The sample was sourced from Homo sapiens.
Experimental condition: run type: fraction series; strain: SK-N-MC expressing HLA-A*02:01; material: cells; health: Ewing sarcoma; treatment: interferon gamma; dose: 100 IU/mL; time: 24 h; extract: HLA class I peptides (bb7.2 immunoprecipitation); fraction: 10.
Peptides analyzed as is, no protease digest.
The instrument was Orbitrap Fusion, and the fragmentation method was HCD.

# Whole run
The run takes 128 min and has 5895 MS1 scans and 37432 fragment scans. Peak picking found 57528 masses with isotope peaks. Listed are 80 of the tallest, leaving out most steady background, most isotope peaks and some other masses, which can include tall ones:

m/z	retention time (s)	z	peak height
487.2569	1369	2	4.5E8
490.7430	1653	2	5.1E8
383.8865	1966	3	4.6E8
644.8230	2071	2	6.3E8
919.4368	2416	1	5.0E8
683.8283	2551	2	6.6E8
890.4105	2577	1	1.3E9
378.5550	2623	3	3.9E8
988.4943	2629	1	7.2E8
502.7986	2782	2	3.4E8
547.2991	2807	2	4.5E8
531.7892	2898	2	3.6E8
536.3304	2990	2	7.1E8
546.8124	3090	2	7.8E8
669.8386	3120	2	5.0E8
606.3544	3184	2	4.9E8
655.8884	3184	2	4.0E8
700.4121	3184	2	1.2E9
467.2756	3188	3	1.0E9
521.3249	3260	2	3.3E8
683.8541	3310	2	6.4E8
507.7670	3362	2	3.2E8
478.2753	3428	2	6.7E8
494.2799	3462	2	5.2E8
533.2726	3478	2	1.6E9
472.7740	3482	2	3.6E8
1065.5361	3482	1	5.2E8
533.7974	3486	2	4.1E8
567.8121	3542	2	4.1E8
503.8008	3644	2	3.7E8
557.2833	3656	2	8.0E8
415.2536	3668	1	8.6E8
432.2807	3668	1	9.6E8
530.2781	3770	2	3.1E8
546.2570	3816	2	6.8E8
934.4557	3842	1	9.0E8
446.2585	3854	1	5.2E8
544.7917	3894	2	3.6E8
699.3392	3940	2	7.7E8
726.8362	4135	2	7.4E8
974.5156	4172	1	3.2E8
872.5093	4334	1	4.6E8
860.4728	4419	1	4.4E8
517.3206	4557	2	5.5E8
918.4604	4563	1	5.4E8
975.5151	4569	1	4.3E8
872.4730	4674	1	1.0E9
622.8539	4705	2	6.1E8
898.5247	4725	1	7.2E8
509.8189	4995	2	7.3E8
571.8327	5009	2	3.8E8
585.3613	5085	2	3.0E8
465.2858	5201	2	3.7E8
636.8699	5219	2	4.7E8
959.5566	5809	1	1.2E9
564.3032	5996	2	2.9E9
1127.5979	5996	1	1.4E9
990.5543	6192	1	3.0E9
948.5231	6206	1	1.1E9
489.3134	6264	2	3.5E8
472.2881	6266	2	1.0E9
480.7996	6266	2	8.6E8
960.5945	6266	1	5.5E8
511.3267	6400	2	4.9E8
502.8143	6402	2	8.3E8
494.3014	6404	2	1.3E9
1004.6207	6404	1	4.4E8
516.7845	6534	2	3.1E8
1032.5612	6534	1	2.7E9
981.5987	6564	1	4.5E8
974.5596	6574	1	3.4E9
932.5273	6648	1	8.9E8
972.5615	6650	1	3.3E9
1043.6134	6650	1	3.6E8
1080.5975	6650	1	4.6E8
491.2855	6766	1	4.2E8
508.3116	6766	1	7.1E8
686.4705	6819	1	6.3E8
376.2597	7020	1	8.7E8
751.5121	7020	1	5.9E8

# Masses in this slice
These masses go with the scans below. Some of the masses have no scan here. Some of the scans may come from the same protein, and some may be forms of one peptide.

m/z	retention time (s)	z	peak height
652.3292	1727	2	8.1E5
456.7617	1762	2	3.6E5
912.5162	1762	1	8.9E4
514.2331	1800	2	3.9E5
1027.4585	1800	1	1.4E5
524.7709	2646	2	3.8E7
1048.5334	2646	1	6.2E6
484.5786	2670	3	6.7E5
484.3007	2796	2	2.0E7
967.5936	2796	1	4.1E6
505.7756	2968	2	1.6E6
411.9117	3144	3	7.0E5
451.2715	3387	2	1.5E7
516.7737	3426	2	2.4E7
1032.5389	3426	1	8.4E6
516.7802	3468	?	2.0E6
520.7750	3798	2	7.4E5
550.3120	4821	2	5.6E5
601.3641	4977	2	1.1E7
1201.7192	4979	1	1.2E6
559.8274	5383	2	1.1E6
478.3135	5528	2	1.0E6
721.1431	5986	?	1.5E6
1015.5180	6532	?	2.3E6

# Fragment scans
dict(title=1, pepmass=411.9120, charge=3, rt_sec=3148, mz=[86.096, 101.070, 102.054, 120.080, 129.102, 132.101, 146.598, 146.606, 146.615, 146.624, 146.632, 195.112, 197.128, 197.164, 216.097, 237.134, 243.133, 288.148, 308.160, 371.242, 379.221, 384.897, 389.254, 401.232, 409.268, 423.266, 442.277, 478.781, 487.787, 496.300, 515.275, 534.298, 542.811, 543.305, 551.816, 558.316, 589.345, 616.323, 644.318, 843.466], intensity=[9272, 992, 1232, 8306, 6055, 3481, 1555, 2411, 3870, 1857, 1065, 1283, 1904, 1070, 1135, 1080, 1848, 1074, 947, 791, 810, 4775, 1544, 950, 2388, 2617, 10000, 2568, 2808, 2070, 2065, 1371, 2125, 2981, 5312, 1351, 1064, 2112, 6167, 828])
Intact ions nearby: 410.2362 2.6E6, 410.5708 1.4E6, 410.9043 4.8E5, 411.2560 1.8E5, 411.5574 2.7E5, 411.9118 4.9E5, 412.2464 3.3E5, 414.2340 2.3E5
Assignments: 132.101 y1+ +L, 389.254 b3+ +KLF, 423.266 b7++, 487.787 b8++ +E, 551.816 b9++ +Q, 243.133 y2-NH3+, 371.242 b3-H2O+, 478.781 b8-H2O++, 542.811 b9-H2O++, 543.305 b9-NH3++, 216.097 int. SQ, 86.096 imm L/I, 101.070 imm Q, 102.054 imm E, 120.080 imm F
Interpretation: KLFKSQIEQL
Certainty: highly likely
Other possibilities: none

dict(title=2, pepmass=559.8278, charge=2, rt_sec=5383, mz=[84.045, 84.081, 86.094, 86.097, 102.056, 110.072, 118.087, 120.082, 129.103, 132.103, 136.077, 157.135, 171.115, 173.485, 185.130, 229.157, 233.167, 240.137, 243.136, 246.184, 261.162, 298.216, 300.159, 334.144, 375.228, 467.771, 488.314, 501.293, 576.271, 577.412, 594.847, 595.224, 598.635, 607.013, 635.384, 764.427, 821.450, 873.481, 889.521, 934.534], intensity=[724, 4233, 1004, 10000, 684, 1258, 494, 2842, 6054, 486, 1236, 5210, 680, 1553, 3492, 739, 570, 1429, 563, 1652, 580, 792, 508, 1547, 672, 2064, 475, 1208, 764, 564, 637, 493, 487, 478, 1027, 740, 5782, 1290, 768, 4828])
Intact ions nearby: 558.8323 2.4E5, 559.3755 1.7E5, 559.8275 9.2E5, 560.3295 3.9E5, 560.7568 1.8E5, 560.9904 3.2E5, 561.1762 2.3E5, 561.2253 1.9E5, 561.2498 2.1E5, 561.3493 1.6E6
Assignments: 118.087 y1+ +V, 375.228 y4+ +SGL, 488.314 y5+ +L, 635.384 y6+ +F, 821.450 y8+ +AD, 934.534 y9+ +I, 185.130 b2+ +AL, 298.216 b3+ +I, 157.135 a2+, 171.115 int. GL, 233.167 int. FL-CO, 261.162 int. FL, 300.159 int. IAD, 334.144 int. ADF, 86.097 imm L/I, 120.082 imm F
Interpretation: ALIADFLSGLV
Certainty: almost certain
Other possibilities: none

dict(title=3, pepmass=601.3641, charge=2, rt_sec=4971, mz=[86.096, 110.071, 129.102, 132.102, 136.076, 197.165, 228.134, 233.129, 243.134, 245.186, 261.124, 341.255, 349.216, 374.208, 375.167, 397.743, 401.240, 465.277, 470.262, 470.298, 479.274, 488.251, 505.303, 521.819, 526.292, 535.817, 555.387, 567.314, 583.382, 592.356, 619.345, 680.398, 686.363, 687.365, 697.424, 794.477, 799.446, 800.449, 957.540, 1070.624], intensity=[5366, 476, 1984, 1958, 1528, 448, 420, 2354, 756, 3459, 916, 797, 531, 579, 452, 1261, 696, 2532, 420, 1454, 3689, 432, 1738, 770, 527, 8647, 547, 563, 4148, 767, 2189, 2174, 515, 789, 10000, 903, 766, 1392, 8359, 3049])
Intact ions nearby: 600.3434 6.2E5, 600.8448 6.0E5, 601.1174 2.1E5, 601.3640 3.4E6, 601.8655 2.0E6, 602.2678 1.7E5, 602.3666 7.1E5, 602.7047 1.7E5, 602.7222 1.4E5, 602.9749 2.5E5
Assignments: 132.102 y1+ +L, 245.186 y2+ +L, 505.303 y4+ +PY, 619.345 y5+ +N, 341.255 b3+ +KVI, 470.298 b4+ +E, 583.382 b5+ +I, 697.424 b6+ +N, 349.216 b6++, 794.477 b7+ +P, 397.743 b7++, 957.540 b8+ +Y, 479.274 b8++, 1070.624 b9+ +L, 535.817 b9++, 680.398 b6-NH3+, 555.387 a5+, 592.356 parent-H2O++, 228.134 int. IN, 233.129 int. PY-CO, 243.134 int. IE, 261.124 int. PY, 374.208 int. PYL, 375.167 int. NPY, 470.262 int. IEIN, 488.251 int. INPY, 86.096 imm L/I, 136.076 imm Y
Interpretation: KVIEINPYLL
Certainty: almost certain
Other possibilities: none

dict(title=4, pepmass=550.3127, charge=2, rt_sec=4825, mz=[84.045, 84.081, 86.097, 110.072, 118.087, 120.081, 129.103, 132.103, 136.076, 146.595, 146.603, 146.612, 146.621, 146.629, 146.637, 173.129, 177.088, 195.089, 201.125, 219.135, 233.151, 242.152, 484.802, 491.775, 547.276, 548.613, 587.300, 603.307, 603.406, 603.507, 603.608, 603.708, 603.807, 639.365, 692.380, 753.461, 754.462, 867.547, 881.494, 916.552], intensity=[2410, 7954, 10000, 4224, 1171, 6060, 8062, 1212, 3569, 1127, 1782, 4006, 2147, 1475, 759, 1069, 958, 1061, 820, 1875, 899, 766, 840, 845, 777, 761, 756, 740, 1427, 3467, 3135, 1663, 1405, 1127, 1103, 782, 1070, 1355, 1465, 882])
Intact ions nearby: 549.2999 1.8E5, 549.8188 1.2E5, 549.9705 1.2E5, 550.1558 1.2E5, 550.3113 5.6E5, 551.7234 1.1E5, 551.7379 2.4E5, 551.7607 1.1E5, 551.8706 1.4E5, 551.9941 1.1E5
Assignments: 118.087 y1+ +V, 219.135 y2+ +T, 639.365 b5+, 881.494 b7+ +LE, 491.775 b8++ +T, 201.125 y2-H2O+, 84.045 imm E-H2O, 86.097 imm L/I, 110.072 imm H, 120.081 imm F
Interpretation: FLHQLLETV
Certainty: about even
Other possibilities: none

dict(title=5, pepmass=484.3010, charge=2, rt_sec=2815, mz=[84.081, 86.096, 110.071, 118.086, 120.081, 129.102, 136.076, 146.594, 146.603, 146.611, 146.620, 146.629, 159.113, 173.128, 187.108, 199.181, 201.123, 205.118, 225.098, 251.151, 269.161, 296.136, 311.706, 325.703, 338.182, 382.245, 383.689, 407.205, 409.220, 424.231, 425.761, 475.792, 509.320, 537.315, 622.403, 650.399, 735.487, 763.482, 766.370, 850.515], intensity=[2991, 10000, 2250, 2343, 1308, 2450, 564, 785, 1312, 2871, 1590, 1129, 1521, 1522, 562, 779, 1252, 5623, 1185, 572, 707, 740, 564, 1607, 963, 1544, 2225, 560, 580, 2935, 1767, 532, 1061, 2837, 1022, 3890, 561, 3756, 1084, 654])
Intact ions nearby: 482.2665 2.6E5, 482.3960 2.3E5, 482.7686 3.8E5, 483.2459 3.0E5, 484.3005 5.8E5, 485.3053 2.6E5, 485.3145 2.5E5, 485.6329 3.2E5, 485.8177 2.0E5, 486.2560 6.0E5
Assignments: 118.086 y1+ +V, 205.118 y2+ +S, 424.231 b4+, 537.315 b5+ +I, 269.161 b5++, 650.399 b6+ +L, 325.703 b6++, 763.482 b7+ +I, 382.245 b7++, 850.515 b8+ +S, 425.761 b8++, 187.108 y2-H2O+, 407.205 b4-NH3+, 509.320 a5+, 622.403 a6+, 735.487 a7+, 475.792 parent-NH3++, 173.128 int. IS-CO, 201.123 int. IS, 225.098 int. SH, 251.151 int. HI, 296.136 int. ASH, 338.182 int. SHI, 409.220 int. ASHI, 84.081 imm K-NH3, 86.096 imm L/I, 110.071 imm H
Interpretation: KASHILISV
Certainty: almost certain
Other possibilities: none

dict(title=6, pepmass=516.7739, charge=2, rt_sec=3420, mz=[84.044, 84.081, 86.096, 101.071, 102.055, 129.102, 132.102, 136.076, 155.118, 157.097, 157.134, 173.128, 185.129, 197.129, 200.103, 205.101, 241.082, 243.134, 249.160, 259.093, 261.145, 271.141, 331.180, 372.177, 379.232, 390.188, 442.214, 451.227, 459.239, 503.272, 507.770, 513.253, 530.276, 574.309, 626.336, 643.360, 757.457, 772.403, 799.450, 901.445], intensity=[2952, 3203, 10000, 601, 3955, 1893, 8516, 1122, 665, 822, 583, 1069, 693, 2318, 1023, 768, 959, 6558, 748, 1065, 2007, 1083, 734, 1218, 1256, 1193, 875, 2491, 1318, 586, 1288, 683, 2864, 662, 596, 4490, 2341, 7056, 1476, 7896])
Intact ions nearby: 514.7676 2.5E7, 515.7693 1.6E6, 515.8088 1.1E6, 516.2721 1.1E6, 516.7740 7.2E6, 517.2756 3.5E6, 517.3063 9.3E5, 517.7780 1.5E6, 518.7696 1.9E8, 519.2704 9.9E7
Assignments: 132.102 y1+ +L, 261.145 y2+ +E, 390.188 y3+ +E, 503.272 y4+ +L, 574.309 y5+ +A, 331.180 b3+ +KMA, 459.239 b4+ +Q, 530.276 b5+ +A, 643.360 b6+ +L, 772.403 b7+ +E, 901.445 b8+ +E, 451.227 b8++, 243.134 y2-H2O+, 372.177 y3-H2O+, 442.214 b4-NH3+, 513.253 b5-NH3+, 626.336 b6-NH3+, 507.770 parent-H2O++, 157.134 int. AL-CO, 185.129 int. AL, 200.103 int. AQ, 241.082 int. EE-H2O, 259.093 int. EE, 271.141 int. AQA, 84.044 imm E-H2O, 84.081 imm K-NH3, 86.096 imm L/I, 101.071 imm Q, 102.055 imm E
Interpretation: KMAQALEEL
Certainty: almost certain
Other possibilities: none

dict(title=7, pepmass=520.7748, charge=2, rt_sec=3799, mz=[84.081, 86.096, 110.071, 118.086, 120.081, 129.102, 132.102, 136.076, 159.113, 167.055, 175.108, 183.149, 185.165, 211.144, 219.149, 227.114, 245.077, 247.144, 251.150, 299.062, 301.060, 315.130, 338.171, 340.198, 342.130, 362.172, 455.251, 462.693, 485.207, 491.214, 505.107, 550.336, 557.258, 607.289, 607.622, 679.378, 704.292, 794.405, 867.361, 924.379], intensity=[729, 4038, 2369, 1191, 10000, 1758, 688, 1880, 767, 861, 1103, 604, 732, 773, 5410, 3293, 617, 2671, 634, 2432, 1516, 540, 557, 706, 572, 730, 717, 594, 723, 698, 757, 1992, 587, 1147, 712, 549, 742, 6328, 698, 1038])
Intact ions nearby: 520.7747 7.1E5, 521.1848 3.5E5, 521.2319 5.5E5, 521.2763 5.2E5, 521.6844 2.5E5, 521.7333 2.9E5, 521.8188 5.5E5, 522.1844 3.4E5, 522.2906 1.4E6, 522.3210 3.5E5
Assignments: 227.114 y2+ +HA, 340.198 y3+ +I, 550.336 y5+ +PL, 679.378 y6+ +E, 794.405 y7+ +D, 247.144 b2+ +FV, 362.172 b3+ +D, 491.214 b4+ +E, 219.149 a2+, 183.149 int. PL-CO, 211.144 int. PL, 245.077 int. DE, 251.150 int. IH, 342.130 int. DEP, 86.096 imm L/I, 110.071 imm H, 120.081 imm F
Interpretation: FVDEPLIHA
Certainty: almost certain
Other possibilities: none
Probable second peptide in the scan: AQDLEM(ox)YGV, charge 2, m/z 521.23; its peaks: 118.086 y1+, 175.108 y2+, 315.130 b3+, 338.171 y3+, 485.207 y4+, 557.258 b5+, 704.292 b6+, 867.361 b7+, 924.379 b8+

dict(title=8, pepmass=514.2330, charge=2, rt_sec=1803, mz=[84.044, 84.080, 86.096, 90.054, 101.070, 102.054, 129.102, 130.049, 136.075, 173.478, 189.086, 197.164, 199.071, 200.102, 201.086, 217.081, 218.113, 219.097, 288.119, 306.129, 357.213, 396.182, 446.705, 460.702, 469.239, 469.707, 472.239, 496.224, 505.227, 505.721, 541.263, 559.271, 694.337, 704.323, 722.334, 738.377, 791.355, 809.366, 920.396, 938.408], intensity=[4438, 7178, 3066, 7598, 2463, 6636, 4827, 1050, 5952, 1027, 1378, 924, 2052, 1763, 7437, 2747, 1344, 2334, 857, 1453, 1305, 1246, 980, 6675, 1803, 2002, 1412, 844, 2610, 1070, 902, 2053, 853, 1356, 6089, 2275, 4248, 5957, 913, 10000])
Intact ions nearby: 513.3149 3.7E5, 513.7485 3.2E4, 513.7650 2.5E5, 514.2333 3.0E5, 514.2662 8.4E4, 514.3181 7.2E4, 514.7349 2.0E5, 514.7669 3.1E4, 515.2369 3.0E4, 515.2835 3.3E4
Assignments: 90.054 y1+ +A, 219.097 y2+ +E, 306.129 y3+ +S, 357.213 b3+ +KLD, 472.239 b4+ +D, 559.271 b5+ +S, 722.334 b6+ +Y, 809.366 b7+ +S, 938.408 b8+ +E, 469.707 b8++, 201.086 y2-H2O+, 288.119 y3-H2O+, 541.263 b5-H2O+, 704.323 b6-H2O+, 791.355 b7-H2O+, 396.182 b7-H2O++, 920.396 b8-H2O+, 460.702 b8-H2O++, 694.337 a6+, 505.227 parent-H2O++, 505.721 parent-NH3++, 189.086 int. SE-CO, 199.071 int. SE-H2O, 217.081 int. SE, 84.044 imm E-H2O, 84.080 imm K-NH3, 86.096 imm L/I, 102.054 imm E, 136.075 imm Y
Interpretation: KLDDSYSEA
Certainty: almost certain
Other possibilities: none

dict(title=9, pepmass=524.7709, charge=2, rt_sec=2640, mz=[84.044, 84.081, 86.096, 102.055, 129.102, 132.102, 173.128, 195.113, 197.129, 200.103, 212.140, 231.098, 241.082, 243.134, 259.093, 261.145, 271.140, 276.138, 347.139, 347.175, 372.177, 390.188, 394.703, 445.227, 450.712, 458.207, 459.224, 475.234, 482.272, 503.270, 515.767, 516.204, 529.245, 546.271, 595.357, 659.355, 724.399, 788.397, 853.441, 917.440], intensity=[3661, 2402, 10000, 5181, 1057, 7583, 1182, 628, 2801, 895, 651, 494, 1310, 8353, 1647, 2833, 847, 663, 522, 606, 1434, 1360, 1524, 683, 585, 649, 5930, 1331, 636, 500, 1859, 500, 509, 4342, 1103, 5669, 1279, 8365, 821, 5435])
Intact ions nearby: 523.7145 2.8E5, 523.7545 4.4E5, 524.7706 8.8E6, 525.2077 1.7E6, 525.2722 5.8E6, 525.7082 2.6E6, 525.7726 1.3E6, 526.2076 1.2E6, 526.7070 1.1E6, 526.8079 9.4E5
Against scan 6, this peptide measures about 15.99 Da heavier. Shared peaks include scan 6's y1+, y2+, y3+ and y4+. Moved by the same mass: that scan's b3+ to 347.175, b4+ to 475.234, b5+ to 546.271, b6+ to 659.355, b7+ to 788.397.
Assignments: 132.102 y1+ +L, 261.145 y2+ +E, 390.188 y3+ +E, 503.270 y4+ +L, 276.138 b2+ +KM(ox), 347.175 b3+ +A, 475.234 b4+ +Q, 546.271 b5+ +A, 659.355 b6+ +L, 788.397 b7+ +E, 394.703 b7++, 917.440 b8+ +E, 459.224 b8++, 243.134 y2-H2O+, 372.177 y3-H2O+, 212.140 b2-CH4SO+, 458.207 b4-NH3+, 482.272 b5-CH4SO+, 529.245 b5-NH3+, 595.357 b6-CH4SO+, 724.399 b7-CH4SO+, 853.441 b8-CH4SO+, 450.712 b8-NH3++, 515.767 parent-H2O++, 200.103 int. AQ, 231.098 int. EE-CO, 241.082 int. EE-H2O, 259.093 int. EE, 271.140 int. AQA, 347.139 int. M(ox)AQ, 84.044 imm E-H2O, 84.081 imm K-NH3, 86.096 imm L/I, 102.055 imm E
Interpretation: KM(ox)AQALEEL
Certainty: almost certain
Other possibilities: none

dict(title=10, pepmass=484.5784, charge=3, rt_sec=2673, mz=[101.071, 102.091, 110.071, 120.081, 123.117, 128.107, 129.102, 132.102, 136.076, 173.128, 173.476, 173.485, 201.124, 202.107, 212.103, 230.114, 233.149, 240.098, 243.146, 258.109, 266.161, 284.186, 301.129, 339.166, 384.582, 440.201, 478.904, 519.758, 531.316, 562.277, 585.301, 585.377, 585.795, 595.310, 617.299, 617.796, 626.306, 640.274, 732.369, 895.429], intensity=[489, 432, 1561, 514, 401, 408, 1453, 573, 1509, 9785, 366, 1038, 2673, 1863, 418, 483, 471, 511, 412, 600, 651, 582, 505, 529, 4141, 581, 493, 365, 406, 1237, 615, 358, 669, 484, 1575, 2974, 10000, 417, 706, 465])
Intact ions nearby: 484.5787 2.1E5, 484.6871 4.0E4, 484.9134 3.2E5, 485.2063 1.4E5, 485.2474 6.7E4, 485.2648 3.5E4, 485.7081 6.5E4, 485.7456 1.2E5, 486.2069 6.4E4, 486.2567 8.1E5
Assignments: 132.102 y1+ +L, 233.149 y2+ +T, 595.310 y5+ +KSM(ox), 732.369 y6+ +H, 895.429 y7+ +Y, 562.277 y9++ +EV, 626.306 y10++ +Q, 201.124 b2+ +SL, 531.316 y5-CH4SO+, 617.299 y10-H2O++, 617.796 y10-NH3++, 173.128 a2+, 478.904 parent-NH3+++, 230.114 int. QE-CO, 240.098 int. QE-H2O, 258.109 int. QE, 266.161 int. HK, 301.129 int. YH, 101.071 imm Q, 110.071 imm H, 136.076 imm Y
Interpretation: SLQEVYHKSM(ox)TL
Certainty: almost certain
Other possibilities: none

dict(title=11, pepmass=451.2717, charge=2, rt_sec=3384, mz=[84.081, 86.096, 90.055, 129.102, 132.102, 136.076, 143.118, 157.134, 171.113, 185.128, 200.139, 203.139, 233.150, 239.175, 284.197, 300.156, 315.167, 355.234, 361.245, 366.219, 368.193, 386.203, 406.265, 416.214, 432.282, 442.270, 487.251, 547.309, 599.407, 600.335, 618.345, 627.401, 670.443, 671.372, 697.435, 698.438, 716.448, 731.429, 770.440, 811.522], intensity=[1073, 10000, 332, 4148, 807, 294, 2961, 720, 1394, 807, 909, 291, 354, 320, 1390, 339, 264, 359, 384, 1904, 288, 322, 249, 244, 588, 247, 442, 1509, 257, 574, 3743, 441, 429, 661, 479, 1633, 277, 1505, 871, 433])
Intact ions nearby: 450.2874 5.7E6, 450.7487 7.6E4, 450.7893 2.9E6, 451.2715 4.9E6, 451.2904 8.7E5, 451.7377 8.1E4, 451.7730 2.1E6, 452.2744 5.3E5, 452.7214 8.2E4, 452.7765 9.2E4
Assignments: 132.102 y1+ +L, 233.150 y2+ +T, 361.245 y3+ +K, 432.282 y4+ +A, 547.309 y5+ +D, 618.345 y6+ +A, 731.429 y7+ +I, 366.219 y7++, 171.113 b2+ +GL, 284.197 b3+ +I, 355.234 b4+ +A, 770.440 b8+, 600.335 y6-H2O+, 143.118 a2+, 442.270 parent-H2O++, 157.134 int. IA-CO, 185.128 int. IA, 200.139 int. AK, 300.156 int. IAD, 315.167 int. DAK, 386.203 int. ADAK, 416.214 int. DAKT, 84.081 imm K-NH3, 86.096 imm L/I
Interpretation: GLIADAKTL
Certainty: almost certain
Other possibilities: none

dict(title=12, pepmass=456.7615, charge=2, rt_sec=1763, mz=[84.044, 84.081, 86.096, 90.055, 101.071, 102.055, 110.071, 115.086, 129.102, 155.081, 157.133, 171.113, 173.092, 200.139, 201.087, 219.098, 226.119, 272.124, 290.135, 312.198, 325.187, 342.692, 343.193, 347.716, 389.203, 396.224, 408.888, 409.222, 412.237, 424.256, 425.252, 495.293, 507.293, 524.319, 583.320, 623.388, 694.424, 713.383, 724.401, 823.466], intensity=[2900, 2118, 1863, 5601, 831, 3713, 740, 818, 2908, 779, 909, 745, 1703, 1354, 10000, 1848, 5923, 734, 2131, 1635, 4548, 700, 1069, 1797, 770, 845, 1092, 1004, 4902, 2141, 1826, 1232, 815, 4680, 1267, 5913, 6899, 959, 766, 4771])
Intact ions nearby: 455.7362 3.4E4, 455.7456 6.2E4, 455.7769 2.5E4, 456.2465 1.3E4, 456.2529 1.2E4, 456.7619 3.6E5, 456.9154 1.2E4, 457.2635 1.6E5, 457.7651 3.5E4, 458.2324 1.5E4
Assignments: 90.055 y1+ +A, 219.098 y2+ +E, 290.135 y3+ +A, 389.203 y4+ +V, 713.383 y7+ +PQV, 200.139 b2+ +KA, 425.252 b4+ +PQ, 524.319 b5+ +V, 623.388 b6+ +V, 312.198 b6++, 694.424 b7+ +A, 347.716 b7++, 823.466 b8+ +E, 412.237 b8++, 201.087 y2-H2O+, 272.124 y3-H2O+, 507.293 b5-NH3+, 171.113 int. VA, 226.119 int. PQ, 325.187 int. PQV, 396.224 int. APQV, 424.256 int. PQVV, 495.293 int. PQVVA, 84.044 imm E-H2O, 84.081 imm K-NH3, 101.071 imm Q, 102.055 imm E
Interpretation: KAPQVVAEA
Certainty: almost certain
Other possibilities: none

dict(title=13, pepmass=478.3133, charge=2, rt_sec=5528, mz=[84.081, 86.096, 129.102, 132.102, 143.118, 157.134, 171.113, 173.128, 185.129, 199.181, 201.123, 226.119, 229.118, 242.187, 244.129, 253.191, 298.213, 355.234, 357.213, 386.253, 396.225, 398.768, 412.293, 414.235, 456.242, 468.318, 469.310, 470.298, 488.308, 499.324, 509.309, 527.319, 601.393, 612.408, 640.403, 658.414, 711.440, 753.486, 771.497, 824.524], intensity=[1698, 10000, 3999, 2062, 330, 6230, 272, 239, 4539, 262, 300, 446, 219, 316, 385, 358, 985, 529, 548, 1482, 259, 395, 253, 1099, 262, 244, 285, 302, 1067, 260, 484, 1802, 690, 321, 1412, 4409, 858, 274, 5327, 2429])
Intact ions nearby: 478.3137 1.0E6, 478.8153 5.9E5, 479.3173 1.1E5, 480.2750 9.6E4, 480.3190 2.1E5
Assignments: 132.102 y1+ +L, 488.308 y4+ +KDL, 601.393 y5+ +L, 658.414 y6+ +G, 771.497 y7+ +L, 386.253 y7++, 185.129 b2+ +AL, 298.213 b3+ +L, 355.234 b4+ +G, 468.318 b5+ +L, 711.440 b7+ +KD, 824.524 b8+ +L, 470.298 y4-H2O+, 640.403 y6-H2O+, 753.486 y7-H2O+, 157.134 a2+, 469.310 parent-H2O++, 143.118 int. LG-CO, 171.113 int. LG, 201.123 int. DL-CO, 229.118 int. DL, 242.187 int. LK, 244.129 int. KD, 357.213 int. LKD, 412.293 int. LGLK, 414.235 int. GLKD, 84.081 imm K-NH3, 86.096 imm L/I
Interpretation: ALLGLKDLL
Certainty: almost certain
Other possibilities: none

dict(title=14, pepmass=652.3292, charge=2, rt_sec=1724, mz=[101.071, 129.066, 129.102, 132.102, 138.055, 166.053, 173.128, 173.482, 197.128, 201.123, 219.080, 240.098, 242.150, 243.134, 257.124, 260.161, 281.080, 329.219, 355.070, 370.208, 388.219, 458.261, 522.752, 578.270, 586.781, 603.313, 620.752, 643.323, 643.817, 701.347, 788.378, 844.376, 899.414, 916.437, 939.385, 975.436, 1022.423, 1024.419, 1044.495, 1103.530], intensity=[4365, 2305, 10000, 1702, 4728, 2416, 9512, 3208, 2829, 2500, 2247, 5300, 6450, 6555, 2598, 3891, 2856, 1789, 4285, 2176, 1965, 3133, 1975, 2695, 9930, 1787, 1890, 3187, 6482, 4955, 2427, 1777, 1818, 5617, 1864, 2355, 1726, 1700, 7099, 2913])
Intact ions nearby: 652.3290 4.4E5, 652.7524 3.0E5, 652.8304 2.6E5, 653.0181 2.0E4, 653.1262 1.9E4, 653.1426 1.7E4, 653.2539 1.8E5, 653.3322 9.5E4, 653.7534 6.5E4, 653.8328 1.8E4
Assignments: 132.102 y1+ +L, 260.161 y2+ +Q, 388.219 y3+ +Q, 603.313 y5+ +SQ, 975.436 y8+ +EEN, 1103.530 y9+ +K, 201.123 b2+ +SL, 329.219 b3+ +K, 458.261 b4+ +E, 701.347 b6+ +EN, 788.378 b7+ +S, 916.437 b8+ +Q, 1044.495 b9+ +Q, 522.752 b9++, 586.781 b10++ +Q, 242.150 y2-H2O+, 243.134 y2-NH3+, 370.208 y3-H2O+, 899.414 b8-NH3+, 578.270 b10-NH3++, 173.128 a2+, 643.323 parent-H2O++, 643.817 parent-NH3++, 257.124 int. QQ, 101.071 imm Q
Interpretation: SLKEENSQQQL
Certainty: almost certain
Other possibilities: none

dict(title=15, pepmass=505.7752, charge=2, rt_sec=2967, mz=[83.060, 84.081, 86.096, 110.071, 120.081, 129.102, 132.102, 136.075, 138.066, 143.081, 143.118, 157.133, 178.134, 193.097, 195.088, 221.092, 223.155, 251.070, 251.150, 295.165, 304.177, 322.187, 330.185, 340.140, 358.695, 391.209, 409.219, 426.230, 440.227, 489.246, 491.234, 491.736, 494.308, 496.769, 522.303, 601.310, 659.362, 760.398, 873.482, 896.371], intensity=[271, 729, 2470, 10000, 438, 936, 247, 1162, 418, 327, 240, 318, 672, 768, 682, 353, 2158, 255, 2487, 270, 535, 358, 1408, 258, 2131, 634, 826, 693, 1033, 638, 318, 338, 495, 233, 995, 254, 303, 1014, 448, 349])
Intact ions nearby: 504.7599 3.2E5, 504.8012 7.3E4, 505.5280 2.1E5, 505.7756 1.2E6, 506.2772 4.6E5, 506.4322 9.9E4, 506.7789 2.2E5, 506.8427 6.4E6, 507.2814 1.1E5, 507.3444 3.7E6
Assignments: 132.102 y1+ +L, 295.165 y2+ +Y, 489.246 y4+ +HG, 760.398 y7+ +ASI, 873.482 y8+ +L, 251.150 b2+ +HL, 322.187 b3+ +A, 409.219 b4+ +S, 522.303 b5+ +I, 659.362 b6+ +H, 330.185 b6++, 358.695 b7++ +G, 440.227 b8++ +Y, 304.177 b3-H2O+, 391.209 b4-H2O+, 223.155 a2+, 494.308 a5+, 496.769 parent-H2O++, 193.097 int. GY-CO, 195.088 int. HG, 221.092 int. GY, 86.096 imm L/I, 110.071 imm H, 136.075 imm Y
Interpretation: HLASIHGYL
Certainty: almost certain
Other possibilities: none

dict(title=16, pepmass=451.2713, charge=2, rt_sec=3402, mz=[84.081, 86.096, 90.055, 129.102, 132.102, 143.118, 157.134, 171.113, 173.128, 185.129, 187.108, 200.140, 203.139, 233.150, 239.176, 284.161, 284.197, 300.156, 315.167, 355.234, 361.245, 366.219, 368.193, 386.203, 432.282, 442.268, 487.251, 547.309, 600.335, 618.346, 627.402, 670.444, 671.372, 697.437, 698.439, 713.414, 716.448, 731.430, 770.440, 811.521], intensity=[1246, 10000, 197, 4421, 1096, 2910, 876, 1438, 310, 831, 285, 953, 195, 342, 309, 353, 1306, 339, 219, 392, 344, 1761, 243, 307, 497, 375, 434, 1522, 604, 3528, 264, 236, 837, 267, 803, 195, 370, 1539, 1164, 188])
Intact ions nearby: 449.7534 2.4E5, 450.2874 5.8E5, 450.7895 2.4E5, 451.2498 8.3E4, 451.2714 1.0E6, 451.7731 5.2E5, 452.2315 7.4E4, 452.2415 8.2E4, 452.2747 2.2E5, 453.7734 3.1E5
The same precursor as scan 11 and at about the same time. The peaks in common include that scan's y1+, y2+, y3+, y4+, y5+, y6+, y7+ and y7++.
Assignments: 132.102 y1+ +L, 233.150 y2+ +T, 361.245 y3+ +K, 432.282 y4+ +A, 547.309 y5+ +D, 618.346 y6+ +A, 731.430 y7+ +I, 366.219 y7++, 171.113 b2+ +GL, 284.197 b3+ +I, 355.234 b4+ +A, 770.440 b8+, 600.335 y6-H2O+, 713.414 y7-H2O+, 143.118 a2+, 442.268 parent-H2O++, 157.134 int. IA-CO, 185.129 int. IA, 200.140 int. AK, 300.156 int. IAD, 315.167 int. DAK, 386.203 int. ADAK, 84.081 imm K-NH3, 86.096 imm L/I
Interpretation: GLIADAKTL
Certainty: almost certain
Other possibilities: none

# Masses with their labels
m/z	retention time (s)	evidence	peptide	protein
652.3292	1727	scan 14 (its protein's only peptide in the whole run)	SLKEENSQQQL	CEP112 (rests on one peptide)
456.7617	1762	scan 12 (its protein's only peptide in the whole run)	KAPQVVAEA	DKC1 (rests on one peptide)
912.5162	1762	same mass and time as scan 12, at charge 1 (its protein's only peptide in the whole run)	KAPQVVAEA	DKC1 (rests on one peptide)
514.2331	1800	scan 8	KLDDSYSEA	KTN1
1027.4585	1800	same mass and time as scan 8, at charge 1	KLDDSYSEA	KTN1
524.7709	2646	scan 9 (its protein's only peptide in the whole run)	KM(ox)AQALEEL	LMNB2 (rests on one peptide)
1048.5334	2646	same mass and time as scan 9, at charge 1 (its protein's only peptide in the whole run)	KM(ox)AQALEEL	LMNB2 (rests on one peptide)
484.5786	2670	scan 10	SLQEVYHKSM(ox)TL	PSMA5
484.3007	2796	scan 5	KASHILISV	STRADA
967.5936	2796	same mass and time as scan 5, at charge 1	KASHILISV	STRADA
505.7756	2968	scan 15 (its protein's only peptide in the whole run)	HLASIHGYL	NFKBIA (rests on one peptide)
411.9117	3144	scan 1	KLFKSQIEQL	KTN1
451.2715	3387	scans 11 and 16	GLIADAKTL	PSMA5
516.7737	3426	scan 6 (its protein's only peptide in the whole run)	KMAQALEEL	LMNB2 (rests on one peptide)
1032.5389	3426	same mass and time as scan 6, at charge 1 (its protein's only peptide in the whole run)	KMAQALEEL	LMNB2 (rests on one peptide)
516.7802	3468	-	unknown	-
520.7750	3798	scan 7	FVDEPLIHA	KTN1
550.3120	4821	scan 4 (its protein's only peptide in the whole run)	FLHQLLETV (uncertain)	CNTROB, if the peptide is right (rests on one peptide)
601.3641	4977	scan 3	KVIEINPYLL	PSMB5 (or a close relative)
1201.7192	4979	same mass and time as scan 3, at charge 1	KVIEINPYLL	PSMB5 (or a close relative)
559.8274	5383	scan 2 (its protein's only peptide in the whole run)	ALIADFLSGLV	PEDS1 (rests on one peptide)
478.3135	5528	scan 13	ALLGLKDLL	TEX10
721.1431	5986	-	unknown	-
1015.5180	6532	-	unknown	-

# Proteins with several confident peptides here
- Scans 1, 7 and 8: 3 peptides of Kinectin (KTN1, Q86UP2). These scans cover residues 222-230, 971-980 and 1240-1248 of its 1357 residues.
- Scans 10, 11 and 16: 2 peptides of Proteasome subunit alpha type-5 (PSMA5, P28066). These scans cover residues 80-88 and 180-191 of its 241 residues.